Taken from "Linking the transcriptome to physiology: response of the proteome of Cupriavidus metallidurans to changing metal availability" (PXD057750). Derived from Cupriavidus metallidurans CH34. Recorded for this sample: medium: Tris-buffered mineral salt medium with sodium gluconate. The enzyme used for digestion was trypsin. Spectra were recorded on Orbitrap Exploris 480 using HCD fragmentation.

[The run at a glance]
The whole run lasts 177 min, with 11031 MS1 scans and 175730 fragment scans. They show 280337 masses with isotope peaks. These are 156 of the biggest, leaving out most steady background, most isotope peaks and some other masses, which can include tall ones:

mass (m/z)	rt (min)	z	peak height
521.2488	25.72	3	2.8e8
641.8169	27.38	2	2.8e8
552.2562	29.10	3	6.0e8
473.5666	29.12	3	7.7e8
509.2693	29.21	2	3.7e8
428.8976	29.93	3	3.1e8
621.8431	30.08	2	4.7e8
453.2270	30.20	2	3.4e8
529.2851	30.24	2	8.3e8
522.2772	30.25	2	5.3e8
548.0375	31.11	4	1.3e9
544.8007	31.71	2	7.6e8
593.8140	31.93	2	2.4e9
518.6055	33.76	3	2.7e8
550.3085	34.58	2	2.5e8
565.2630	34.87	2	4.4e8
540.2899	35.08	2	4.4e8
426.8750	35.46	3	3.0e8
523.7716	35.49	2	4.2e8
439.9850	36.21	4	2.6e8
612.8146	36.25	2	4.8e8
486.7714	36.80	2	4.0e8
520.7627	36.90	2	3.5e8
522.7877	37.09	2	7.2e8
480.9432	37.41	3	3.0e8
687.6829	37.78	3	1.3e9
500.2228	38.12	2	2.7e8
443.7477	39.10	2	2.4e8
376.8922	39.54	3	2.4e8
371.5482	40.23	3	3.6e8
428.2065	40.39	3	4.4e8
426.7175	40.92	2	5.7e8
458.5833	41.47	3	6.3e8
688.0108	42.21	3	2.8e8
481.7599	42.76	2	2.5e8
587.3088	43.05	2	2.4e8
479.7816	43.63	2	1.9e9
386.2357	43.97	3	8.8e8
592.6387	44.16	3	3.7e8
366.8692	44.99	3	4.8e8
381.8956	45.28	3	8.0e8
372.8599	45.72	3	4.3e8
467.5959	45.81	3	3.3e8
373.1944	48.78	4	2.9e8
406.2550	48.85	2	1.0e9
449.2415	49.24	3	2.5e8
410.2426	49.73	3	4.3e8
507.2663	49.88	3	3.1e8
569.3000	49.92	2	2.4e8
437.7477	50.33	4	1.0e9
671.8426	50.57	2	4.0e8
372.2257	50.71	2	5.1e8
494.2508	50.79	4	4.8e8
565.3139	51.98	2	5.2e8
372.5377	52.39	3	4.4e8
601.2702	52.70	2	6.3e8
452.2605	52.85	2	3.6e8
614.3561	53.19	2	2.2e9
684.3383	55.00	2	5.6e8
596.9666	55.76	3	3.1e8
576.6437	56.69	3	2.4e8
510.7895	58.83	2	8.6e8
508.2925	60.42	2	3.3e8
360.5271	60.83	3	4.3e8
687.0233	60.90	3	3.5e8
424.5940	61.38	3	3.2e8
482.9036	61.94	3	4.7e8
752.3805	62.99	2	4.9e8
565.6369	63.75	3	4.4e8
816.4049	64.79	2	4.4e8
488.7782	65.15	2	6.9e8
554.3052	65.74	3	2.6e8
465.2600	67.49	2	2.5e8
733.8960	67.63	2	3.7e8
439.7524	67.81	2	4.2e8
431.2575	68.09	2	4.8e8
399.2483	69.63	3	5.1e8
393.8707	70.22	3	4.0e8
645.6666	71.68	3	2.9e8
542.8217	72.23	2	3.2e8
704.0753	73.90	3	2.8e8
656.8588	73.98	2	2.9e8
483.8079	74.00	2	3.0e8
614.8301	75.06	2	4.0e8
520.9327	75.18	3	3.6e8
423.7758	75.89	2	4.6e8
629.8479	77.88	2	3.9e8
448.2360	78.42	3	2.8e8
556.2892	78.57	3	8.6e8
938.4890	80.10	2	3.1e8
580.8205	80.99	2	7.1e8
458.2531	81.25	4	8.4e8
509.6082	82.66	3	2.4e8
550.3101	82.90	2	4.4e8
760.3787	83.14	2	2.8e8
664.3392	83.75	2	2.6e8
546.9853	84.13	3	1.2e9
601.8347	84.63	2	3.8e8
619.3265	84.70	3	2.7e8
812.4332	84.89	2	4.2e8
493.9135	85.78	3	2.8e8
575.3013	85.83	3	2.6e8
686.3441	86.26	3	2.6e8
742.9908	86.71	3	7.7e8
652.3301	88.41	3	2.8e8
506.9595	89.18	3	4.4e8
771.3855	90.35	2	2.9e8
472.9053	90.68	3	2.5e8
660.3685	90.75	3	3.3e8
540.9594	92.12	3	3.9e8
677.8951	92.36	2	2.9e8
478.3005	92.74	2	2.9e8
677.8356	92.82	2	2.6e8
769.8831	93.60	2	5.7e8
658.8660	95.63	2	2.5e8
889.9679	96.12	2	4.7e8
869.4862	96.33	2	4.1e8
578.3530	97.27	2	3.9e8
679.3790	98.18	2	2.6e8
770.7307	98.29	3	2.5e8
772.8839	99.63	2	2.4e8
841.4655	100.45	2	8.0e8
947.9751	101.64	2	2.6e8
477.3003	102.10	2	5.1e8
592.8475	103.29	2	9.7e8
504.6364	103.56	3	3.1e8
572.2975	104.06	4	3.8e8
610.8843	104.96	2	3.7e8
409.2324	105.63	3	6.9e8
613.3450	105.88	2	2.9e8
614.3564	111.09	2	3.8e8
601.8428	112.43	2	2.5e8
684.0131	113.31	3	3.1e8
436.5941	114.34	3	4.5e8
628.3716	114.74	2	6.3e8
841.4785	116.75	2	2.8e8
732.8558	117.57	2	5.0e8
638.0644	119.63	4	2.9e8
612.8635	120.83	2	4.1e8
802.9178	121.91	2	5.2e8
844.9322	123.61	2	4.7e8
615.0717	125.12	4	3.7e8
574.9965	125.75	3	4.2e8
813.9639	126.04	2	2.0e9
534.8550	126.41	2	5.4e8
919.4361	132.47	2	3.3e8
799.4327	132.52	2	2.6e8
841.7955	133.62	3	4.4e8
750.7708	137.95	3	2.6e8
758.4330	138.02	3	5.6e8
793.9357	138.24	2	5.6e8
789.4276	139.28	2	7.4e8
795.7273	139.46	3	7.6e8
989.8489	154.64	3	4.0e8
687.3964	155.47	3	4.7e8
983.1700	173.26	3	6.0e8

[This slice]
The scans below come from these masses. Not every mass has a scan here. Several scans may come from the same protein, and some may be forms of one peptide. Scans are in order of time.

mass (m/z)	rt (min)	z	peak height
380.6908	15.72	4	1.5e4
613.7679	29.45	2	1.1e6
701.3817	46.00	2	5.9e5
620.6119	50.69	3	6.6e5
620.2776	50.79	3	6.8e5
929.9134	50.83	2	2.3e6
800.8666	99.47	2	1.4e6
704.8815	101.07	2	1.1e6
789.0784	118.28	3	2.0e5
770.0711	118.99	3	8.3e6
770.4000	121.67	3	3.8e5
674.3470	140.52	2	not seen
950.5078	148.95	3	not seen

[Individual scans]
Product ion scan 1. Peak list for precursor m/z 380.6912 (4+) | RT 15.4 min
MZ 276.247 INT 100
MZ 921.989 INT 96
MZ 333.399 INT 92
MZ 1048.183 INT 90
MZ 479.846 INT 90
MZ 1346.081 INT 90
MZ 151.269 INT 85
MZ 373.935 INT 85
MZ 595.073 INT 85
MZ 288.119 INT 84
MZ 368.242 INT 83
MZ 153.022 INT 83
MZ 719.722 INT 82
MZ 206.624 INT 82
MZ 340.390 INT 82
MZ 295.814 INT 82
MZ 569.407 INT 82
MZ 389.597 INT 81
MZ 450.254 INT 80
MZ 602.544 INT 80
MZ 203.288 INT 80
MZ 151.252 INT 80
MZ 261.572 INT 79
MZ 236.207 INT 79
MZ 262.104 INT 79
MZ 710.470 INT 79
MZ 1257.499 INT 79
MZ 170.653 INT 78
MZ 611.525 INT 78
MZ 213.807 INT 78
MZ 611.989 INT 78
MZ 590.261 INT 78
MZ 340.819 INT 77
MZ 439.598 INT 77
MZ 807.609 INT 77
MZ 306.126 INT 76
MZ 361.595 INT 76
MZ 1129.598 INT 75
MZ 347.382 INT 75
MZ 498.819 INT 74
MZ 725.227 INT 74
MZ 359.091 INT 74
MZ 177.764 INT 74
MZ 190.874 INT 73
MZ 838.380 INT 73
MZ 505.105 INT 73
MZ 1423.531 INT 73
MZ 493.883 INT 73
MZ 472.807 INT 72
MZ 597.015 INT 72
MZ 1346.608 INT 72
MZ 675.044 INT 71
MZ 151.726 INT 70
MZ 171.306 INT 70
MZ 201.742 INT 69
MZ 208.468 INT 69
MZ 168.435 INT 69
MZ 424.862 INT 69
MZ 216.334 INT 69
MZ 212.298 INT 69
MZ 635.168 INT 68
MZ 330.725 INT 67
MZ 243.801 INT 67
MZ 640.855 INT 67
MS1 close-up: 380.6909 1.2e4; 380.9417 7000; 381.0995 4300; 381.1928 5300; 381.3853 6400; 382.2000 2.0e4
Proposed peptide: none found

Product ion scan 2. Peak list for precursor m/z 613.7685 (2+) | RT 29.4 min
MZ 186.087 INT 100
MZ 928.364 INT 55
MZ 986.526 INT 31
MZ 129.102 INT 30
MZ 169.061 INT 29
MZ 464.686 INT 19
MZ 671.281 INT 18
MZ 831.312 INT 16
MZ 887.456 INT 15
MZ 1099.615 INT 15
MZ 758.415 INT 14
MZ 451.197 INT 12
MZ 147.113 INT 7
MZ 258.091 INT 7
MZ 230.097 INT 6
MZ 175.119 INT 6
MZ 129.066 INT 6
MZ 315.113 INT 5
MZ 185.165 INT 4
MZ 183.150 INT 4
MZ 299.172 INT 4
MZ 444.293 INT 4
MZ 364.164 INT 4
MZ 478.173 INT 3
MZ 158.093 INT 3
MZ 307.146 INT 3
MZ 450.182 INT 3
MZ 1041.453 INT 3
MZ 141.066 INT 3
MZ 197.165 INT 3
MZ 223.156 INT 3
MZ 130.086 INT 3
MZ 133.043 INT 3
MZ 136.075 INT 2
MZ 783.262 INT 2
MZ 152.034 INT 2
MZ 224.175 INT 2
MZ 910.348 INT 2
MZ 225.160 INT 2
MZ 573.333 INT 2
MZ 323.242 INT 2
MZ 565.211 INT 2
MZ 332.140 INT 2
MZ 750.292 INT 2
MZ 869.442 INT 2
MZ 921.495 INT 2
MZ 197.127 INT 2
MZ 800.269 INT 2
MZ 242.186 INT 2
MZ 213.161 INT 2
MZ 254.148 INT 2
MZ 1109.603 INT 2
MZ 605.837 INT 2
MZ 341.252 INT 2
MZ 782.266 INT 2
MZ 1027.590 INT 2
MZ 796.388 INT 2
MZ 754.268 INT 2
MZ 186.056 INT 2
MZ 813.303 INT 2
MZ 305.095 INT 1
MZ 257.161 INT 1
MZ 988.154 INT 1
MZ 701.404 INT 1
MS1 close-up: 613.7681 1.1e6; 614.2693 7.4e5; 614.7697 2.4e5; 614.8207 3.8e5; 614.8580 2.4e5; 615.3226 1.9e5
Proposed peptide: GQIPC(cam)GYSGC(cam)K, 0.99
Protein: Uncharacterized protein (Rmet_1925, Q1LM22)
Fragment assignments: 129.102 is y1-H2O, 130.086 is y1-NH3, 133.043 is imm(C(cam)), 136.075 is imm(Y), 147.113 is y1, 158.093 is a2, 169.061 is b2-NH3, 186.087 is b2, 230.097 is int(PC(cam)-CO), 258.091 is int(PC(cam)), 299.172 is b3, 307.146 is y2, 315.113 is int(PC(cam)G), 364.164 is y3, 451.197 is y4, 464.686 is y8++, 478.173 is int(PC(cam)GY), 565.211 is int(PC(cam)GYS), 671.281 is y6, 813.303 is y7-H2O, 831.312 is y7, 910.348 is y8-H2O, 928.364 is y8, 1041.453 is y9

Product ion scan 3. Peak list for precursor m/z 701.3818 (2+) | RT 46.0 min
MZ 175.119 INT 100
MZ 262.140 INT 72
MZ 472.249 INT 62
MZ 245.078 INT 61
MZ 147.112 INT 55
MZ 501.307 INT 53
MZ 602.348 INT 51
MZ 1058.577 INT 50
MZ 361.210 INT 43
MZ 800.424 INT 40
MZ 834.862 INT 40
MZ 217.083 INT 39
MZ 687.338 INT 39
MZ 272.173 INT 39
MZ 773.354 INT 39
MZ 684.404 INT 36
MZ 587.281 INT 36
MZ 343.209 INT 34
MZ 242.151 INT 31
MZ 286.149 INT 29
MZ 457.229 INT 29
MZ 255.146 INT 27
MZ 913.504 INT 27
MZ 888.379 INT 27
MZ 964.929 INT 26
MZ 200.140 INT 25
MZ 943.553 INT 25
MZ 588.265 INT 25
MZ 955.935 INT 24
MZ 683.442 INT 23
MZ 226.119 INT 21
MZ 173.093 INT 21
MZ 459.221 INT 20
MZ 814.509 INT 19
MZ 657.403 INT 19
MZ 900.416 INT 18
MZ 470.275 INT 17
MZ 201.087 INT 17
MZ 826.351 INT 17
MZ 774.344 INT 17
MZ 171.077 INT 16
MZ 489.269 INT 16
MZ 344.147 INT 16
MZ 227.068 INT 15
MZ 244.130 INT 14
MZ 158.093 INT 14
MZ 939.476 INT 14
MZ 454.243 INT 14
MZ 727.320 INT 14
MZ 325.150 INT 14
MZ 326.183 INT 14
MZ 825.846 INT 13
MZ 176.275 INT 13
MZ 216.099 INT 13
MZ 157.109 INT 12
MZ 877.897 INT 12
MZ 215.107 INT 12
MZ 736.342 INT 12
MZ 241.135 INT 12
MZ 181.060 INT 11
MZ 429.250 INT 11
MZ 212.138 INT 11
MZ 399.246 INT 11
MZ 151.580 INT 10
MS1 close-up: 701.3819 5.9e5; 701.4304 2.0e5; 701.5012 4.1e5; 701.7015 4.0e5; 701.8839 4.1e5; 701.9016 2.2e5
Proposed peptide: SGAKDEVILQVDK, 0.99
Protein: Uncharacterized protein (Rmet_1925, Q1LM22)
Fragment assignments: 147.112 is y1, 216.099 is b3, 244.130 is y2-H2O, 262.140 is y2, 326.183 is b4-H2O, 344.147 is int(DEV), 361.210 is y3, 399.246 is y7-NH3++, 457.229 is int(DEVI), 459.221 is b5, 472.249 is y4-NH3, 489.269 is y4, 588.265 is b6, 602.348 is y5, 687.338 is b7, 800.424 is b8, 814.509 is y7, 913.504 is b9, 943.553 is y8, 1058.577 is y9

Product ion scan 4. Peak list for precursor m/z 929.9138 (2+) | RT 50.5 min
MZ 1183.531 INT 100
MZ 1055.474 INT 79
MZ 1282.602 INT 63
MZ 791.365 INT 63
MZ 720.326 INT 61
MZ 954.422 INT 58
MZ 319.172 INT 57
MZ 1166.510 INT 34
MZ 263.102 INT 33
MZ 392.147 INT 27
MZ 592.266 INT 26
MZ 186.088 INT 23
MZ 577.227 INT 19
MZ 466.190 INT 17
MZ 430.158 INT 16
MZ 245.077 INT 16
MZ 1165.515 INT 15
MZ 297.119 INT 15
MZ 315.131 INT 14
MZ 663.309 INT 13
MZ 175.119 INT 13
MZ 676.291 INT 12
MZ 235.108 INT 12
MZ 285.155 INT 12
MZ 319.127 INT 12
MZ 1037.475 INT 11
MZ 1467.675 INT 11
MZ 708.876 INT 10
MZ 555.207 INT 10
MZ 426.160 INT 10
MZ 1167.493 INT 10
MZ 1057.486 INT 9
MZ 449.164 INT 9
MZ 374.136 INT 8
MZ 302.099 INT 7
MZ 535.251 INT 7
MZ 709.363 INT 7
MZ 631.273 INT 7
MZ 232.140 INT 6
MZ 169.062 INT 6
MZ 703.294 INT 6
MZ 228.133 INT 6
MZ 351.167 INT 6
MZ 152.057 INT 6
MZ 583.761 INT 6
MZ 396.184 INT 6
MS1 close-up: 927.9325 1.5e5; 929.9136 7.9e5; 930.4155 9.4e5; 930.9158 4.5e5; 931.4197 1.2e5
Proposed peptide: FDEGQVQTYAGAGTDSGR, 0.99
Protein: Uncharacterized protein (Rmet_1925, Q1LM22)
Fragment assignments: 175.119 is y1, 186.088 is int(GQ), 228.133 is int(QV), 232.140 is y2, 235.108 is a2, 245.077 is int(DE), 263.102 is b2, 285.155 is int(GQV), 297.119 is int(EGQ-H2O), 302.099 is int(DEG), 315.131 is int(EGQ), 319.172 is y3, 374.136 is b3-H2O, 392.147 is b3, 396.184 is y9++, 430.158 is int(DEGQ), 449.164 is b4, 535.251 is y5, 577.227 is b5, 583.761 is y12-NH3++, 592.266 is y6, 663.309 is y7, 676.291 is b6, 703.294 is y8-NH3, 720.326 is y8, 791.365 is y9, 954.422 is y10, 1037.475 is y11-H2O, 1055.474 is y11, 1165.515 is y12-H2O, 1166.510 is y12-NH3, 1183.531 is y12, 1282.602 is y13, 1467.675 is y15

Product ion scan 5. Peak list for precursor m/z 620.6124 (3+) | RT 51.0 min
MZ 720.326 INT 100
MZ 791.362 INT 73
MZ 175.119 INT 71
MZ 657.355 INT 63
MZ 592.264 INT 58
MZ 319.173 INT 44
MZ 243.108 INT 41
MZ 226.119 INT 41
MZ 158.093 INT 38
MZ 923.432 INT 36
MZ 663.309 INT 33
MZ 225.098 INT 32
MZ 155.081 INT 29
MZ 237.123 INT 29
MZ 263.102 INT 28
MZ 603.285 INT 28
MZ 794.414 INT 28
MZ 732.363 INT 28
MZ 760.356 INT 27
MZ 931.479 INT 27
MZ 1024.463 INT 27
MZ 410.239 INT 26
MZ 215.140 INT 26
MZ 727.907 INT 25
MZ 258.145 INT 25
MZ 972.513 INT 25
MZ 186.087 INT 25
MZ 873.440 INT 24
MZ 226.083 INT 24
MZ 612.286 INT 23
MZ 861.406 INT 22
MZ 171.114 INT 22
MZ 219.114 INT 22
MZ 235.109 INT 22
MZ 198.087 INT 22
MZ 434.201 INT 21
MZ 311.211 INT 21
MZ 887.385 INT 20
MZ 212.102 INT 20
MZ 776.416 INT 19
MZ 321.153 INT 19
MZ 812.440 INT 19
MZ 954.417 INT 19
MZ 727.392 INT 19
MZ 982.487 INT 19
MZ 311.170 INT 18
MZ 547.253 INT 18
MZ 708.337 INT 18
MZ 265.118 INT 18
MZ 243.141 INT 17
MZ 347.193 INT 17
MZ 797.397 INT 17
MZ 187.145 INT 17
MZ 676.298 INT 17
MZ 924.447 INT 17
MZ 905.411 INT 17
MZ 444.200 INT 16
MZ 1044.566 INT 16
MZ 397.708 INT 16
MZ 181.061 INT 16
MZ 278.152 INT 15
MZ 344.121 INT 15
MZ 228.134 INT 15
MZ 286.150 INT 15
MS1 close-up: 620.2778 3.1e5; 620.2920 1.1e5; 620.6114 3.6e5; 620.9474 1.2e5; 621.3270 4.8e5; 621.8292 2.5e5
Proposed peptide: FDEGQVQTYAGAGTDSGR via the M+1 peak, 0.99
Protein: Uncharacterized protein (Rmet_1925, Q1LM22)
Fragment assignments: 158.093 is y1-NH3, 175.119 is y1, 186.087 is int(GAG), 235.109 is a2, 263.102 is b2, 319.173 is y3, 434.201 is y4, 592.264 is y6, 663.309 is y7, 676.298 is b6, 720.326 is y8, 791.362 is y9, 887.385 is b8-H2O, 905.411 is b8, 954.417 is y10

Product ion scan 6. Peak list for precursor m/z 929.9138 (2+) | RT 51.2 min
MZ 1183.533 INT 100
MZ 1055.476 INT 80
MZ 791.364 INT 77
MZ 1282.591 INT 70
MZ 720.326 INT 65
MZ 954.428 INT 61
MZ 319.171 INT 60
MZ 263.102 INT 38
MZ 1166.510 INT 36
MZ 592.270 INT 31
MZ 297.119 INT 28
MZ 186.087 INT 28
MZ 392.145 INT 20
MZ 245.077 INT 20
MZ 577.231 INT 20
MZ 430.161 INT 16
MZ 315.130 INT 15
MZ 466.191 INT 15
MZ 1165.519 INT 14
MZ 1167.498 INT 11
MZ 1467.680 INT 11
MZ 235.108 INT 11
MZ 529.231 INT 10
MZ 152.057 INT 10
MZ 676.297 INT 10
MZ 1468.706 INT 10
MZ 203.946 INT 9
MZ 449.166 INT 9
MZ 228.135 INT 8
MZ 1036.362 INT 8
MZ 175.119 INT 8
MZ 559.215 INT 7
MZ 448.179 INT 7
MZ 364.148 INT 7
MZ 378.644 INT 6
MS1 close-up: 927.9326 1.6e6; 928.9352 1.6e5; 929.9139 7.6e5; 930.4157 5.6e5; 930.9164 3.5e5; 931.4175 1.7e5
Same precursor as scan 4. Shared peaks include that scan's y6, y8, y9, y10, y11, y12, y13 and y15.
Proposed peptide: FDEGQVQTYAGAGTDSGR, 0.99
Protein: Uncharacterized protein (Rmet_1925, Q1LM22)
Fragment assignments: 175.119 is y1, 186.087 is int(GQ), 228.135 is int(QV), 235.108 is a2, 245.077 is int(DE), 263.102 is b2, 297.119 is int(EGQ-H2O), 315.130 is int(EGQ), 319.171 is y3, 364.148 is a3, 392.145 is b3, 449.166 is b4, 559.215 is b5-H2O, 577.231 is b5, 592.270 is y6, 676.297 is b6, 720.326 is y8, 791.364 is y9, 954.428 is y10, 1055.476 is y11, 1165.519 is y12-H2O, 1166.510 is y12-NH3, 1183.533 is y12, 1282.591 is y13, 1467.680 is y15

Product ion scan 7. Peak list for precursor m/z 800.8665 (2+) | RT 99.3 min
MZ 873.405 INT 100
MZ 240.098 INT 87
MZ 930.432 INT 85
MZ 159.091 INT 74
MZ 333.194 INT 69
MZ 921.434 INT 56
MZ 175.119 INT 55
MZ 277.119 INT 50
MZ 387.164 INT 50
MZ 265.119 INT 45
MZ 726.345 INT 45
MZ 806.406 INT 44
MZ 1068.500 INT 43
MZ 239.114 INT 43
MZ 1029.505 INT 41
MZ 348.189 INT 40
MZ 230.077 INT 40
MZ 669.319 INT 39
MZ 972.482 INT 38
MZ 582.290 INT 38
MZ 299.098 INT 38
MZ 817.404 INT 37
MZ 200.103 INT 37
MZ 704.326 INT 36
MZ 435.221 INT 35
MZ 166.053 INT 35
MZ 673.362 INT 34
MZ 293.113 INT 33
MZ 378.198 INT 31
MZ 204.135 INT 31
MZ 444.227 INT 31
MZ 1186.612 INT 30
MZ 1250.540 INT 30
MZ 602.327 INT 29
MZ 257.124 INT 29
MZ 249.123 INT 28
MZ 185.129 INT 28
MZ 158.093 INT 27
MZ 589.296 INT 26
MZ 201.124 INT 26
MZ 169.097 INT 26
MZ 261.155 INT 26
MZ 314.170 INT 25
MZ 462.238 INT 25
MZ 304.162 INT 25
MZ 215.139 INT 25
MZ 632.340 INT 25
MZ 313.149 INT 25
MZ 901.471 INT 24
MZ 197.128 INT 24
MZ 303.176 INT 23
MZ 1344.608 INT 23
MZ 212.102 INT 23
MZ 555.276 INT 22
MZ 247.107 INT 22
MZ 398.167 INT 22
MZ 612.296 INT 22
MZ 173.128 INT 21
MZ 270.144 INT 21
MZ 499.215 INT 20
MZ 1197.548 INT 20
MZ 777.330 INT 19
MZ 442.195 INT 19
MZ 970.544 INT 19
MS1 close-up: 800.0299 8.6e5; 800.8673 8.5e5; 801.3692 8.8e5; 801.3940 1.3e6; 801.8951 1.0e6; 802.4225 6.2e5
Proposed peptide: QQFEFDSSGLEWK, 0.99
Protein: Uncharacterized protein (Rmet_1925, Q1LM22)
Fragment assignments: 159.091 is imm(W), 239.114 is b2-H2O, 240.098 is b2-NH3, 257.124 is b2, 333.194 is y2, 387.164 is b3-NH3, 444.227 is y3-H2O, 462.238 is y3, 632.340 is y5, 777.330 is b6-H2O, 806.406 is y7, 921.434 is y8, 1068.500 is y9, 1197.548 is y10, 1250.540 is b11-H2O, 1344.608 is y11

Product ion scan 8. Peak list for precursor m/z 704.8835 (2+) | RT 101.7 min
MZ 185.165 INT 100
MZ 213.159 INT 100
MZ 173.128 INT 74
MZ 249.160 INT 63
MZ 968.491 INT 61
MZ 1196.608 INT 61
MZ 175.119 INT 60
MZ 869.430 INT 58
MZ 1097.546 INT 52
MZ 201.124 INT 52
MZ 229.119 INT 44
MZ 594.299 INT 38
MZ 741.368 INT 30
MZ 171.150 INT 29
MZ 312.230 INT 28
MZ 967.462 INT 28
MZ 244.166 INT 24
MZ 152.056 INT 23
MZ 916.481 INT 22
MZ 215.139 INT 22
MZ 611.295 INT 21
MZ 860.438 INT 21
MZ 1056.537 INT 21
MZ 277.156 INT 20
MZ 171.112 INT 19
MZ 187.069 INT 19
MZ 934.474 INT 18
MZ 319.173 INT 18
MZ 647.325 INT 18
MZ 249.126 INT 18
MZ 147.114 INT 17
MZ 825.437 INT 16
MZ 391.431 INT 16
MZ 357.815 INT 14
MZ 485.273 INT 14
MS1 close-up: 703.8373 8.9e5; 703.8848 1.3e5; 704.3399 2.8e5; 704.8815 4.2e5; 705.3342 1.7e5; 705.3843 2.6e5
Proposed peptide: VIVEVQFFQSGR, 0.99
Protein: Uncharacterized protein (Rmet_1925, Q1LM22)
Fragment assignments: 175.119 is y1, 185.165 is a2, 201.124 is int(VE-CO), 213.159 is b2, 229.119 is int(VE), 312.230 is b3, 319.173 is y3, 594.299 is y5, 741.368 is y6, 869.430 is y7, 968.491 is y8, 1097.546 is y9, 1196.608 is y10

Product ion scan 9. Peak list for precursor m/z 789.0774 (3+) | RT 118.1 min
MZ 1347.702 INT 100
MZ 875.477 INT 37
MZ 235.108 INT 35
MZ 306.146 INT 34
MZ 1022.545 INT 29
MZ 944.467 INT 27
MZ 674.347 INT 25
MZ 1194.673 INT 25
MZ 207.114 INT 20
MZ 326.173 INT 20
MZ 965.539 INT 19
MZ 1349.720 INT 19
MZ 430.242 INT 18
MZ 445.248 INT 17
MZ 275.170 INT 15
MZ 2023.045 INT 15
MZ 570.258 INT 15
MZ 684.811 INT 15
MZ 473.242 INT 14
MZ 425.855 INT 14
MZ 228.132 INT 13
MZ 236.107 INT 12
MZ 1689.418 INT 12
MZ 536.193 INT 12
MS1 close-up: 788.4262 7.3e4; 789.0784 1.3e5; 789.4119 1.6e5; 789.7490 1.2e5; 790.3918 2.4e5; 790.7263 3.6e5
Proposed peptide: YAALASDNLVPLDFPYK(cam)PGTR, 0.40
Protein: Uncharacterized protein (Rmet_1925, Q1LM22), if the peptide is right
Fragment assignments: 207.114 is a2, 235.108 is b2, 306.146 is b3, 326.173 is int(PLD), 430.242 is y4, 473.242 is int(PLDF), 875.477 is y7, 1022.545 is y8, 1347.702 is y11

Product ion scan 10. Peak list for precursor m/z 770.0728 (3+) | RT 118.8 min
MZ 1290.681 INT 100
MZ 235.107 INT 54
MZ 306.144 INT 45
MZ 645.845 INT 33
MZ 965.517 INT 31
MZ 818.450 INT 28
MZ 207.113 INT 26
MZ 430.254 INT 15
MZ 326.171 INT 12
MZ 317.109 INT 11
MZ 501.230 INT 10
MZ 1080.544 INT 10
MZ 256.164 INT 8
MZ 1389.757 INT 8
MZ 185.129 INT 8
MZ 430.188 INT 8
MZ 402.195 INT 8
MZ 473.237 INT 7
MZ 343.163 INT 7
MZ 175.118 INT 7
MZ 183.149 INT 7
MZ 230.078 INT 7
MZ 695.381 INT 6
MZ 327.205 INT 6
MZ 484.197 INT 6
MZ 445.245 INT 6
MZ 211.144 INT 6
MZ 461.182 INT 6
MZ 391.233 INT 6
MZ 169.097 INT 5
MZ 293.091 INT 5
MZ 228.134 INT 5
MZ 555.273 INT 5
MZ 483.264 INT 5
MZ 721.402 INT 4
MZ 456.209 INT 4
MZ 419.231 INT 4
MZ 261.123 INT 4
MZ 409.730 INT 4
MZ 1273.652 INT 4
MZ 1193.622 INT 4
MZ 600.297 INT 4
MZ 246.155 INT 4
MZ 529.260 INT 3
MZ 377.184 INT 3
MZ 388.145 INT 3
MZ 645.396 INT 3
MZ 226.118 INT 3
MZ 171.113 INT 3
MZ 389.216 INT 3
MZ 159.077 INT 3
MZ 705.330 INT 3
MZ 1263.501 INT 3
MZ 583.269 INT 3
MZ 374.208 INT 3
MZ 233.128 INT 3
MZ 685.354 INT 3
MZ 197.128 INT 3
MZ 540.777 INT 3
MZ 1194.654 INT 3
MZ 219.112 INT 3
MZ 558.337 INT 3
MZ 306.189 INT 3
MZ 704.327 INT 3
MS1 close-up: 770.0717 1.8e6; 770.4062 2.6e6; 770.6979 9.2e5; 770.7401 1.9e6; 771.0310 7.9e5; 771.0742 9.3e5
Proposed peptide: YAALASDNLVPLDFPYKPGTR, 0.99
Protein: Uncharacterized protein (Rmet_1925, Q1LM22)
Fragment assignments: 159.077 is int(AS), 175.118 is y1, 183.149 is int(PL-CO), 185.129 is int(AL), 197.128 is int(VP), 207.113 is a2, 211.144 is int(PL), 228.134 is int(NL), 230.078 is int(DN), 233.128 is int(PY-CO), 235.107 is b2, 256.164 is int(AAL), 261.123 is int(PY), 306.144 is b3, 317.109 is int(SDN), 326.171 is int(PLD), 327.205 is int(NLV), 343.163 is int(DNL), 388.145 is int(ASDN), 389.216 is int(PYK), 391.233 is a4, 409.730 is y7++, 419.231 is b4, 473.237 is int(PLDF), 483.264 is y8++, 540.777 is y9++, 558.337 is y5, 645.845 is y11++, 695.381 is y12++, 721.402 is y6, 818.450 is y7, 965.517 is y8, 1080.544 is y9, 1193.622 is y10, 1273.652 is y11-NH3, 1290.681 is y11, 1389.757 is y12

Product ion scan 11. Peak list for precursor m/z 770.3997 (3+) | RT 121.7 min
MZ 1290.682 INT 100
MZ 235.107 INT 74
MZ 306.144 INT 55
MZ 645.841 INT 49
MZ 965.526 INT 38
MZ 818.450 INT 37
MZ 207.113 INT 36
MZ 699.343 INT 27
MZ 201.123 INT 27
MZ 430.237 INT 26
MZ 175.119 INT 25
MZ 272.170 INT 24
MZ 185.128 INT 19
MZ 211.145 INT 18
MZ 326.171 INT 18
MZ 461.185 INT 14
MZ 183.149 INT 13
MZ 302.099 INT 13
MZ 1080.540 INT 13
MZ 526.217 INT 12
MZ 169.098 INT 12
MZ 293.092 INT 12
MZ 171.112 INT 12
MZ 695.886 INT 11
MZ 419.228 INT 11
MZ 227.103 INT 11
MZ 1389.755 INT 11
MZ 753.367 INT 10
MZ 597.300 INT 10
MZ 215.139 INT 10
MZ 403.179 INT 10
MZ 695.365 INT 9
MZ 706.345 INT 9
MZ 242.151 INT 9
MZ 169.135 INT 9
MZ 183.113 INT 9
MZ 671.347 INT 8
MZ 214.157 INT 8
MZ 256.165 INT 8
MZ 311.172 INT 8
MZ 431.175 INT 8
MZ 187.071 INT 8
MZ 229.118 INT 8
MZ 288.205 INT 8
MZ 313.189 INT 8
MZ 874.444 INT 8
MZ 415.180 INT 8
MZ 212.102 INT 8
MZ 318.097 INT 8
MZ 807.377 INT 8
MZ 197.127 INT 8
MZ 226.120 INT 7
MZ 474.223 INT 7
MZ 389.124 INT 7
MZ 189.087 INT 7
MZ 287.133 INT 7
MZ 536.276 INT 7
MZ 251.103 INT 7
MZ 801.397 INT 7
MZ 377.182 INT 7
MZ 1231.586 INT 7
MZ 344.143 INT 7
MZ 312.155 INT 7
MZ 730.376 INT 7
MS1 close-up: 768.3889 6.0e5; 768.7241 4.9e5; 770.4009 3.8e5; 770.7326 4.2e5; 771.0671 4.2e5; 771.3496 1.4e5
Relative to scan 10, the neutral mass is about 0.98 Da heavier. The peaks in common include scan 10's b4, y1, y7, y8, y9, y11, y11++ and y12.
Proposed peptide: YAALASDN(deam)LVPLDFPYKPGTR, 0.85
Protein: Uncharacterized protein (Rmet_1925, Q1LM22)
Fragment assignments: 169.135 is int(VP-CO), 175.119 is y1, 183.149 is int(PL-CO), 185.128 is int(AL), 197.127 is int(VP), 201.123 is int(N(deam)L-CO), 207.113 is a2, 211.145 is int(PL), 229.118 is int(N(deam)L), 235.107 is b2, 256.165 is int(AAL), 306.144 is b3, 326.171 is int(PLD), 344.143 is int(DN(deam)L), 419.228 is b4, 430.237 is y4, 431.175 is int(SDN(deam)L), 645.841 is y11++, 818.450 is y7, 965.526 is y8, 1080.540 is y9, 1290.682 is y11, 1389.755 is y12

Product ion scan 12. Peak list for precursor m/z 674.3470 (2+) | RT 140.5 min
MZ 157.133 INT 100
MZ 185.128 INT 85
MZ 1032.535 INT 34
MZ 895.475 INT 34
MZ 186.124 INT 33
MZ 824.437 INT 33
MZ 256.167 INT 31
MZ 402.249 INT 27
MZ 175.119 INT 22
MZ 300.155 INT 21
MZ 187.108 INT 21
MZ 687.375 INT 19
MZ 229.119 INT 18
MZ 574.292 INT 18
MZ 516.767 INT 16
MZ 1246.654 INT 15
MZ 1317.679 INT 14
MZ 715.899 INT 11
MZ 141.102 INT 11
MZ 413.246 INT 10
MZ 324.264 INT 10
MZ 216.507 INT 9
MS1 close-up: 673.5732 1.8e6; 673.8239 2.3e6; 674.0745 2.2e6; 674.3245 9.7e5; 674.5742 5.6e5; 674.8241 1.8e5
Proposed peptide: no peptide assigned

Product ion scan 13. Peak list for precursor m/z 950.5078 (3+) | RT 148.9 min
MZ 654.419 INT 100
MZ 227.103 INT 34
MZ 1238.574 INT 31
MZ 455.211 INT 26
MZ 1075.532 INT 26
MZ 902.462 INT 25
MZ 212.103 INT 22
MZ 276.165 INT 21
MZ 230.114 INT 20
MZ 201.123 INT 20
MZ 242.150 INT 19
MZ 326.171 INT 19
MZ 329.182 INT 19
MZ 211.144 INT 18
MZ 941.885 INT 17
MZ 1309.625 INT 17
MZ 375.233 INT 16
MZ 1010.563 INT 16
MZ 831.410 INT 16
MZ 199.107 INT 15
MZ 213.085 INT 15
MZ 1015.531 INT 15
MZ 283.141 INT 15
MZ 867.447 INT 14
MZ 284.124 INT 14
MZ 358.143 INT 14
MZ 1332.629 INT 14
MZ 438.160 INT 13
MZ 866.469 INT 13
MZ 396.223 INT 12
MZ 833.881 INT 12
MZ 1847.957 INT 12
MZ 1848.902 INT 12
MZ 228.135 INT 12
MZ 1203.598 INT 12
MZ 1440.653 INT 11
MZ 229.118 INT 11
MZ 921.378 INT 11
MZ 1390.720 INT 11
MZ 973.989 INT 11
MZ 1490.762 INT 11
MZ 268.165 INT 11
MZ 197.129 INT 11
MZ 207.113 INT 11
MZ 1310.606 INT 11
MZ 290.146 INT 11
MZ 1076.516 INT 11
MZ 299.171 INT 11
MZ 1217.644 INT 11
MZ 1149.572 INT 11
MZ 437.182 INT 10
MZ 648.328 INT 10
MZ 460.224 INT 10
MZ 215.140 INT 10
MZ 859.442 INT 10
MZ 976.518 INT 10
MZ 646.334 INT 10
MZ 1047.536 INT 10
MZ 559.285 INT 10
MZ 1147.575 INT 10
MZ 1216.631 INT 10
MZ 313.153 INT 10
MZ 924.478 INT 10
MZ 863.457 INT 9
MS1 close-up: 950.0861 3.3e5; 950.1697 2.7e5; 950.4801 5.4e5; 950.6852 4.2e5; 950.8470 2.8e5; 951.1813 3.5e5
Proposed peptide: none found

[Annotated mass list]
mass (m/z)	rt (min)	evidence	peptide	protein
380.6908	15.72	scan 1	unlabelled	-
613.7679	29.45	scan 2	GQIPC(cam)GYSGC(cam)K	Uncharacterized protein (Q1LM22)
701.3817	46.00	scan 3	SGAKDEVILQVDK	Uncharacterized protein (Q1LM22)
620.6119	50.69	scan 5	FDEGQVQTYAGAGTDSGR via the M+1 peak	Uncharacterized protein (Q1LM22)
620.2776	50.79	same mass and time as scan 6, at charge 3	FDEGQVQTYAGAGTDSGR	Uncharacterized protein (Q1LM22)
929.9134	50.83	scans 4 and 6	FDEGQVQTYAGAGTDSGR	Uncharacterized protein (Q1LM22)
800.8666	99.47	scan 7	QQFEFDSSGLEWK	Uncharacterized protein (Q1LM22)
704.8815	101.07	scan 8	VIVEVQFFQSGR	Uncharacterized protein (Q1LM22)
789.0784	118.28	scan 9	YAALASDNLVPLDFPYK(cam)PGTR (only a guess)	Uncharacterized protein (Q1LM22), if the peptide is right
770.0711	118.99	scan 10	YAALASDNLVPLDFPYKPGTR	Uncharacterized protein (Q1LM22)
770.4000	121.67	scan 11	YAALASDN(deam)LVPLDFPYKPGTR	Uncharacterized protein (Q1LM22)
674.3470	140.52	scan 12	unlabelled	-
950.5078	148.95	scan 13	unlabelled	-

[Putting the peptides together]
- Scans 2, 3, 4, 5, 6, 7, 8, 10 and 11: 6 peptides of Uncharacterized protein (Rmet_1925, Q1LM22). These scans cover residues 76-96, 105-128, 133-150 and 172-196 of its 196 residues. Scan 9 may belong here too.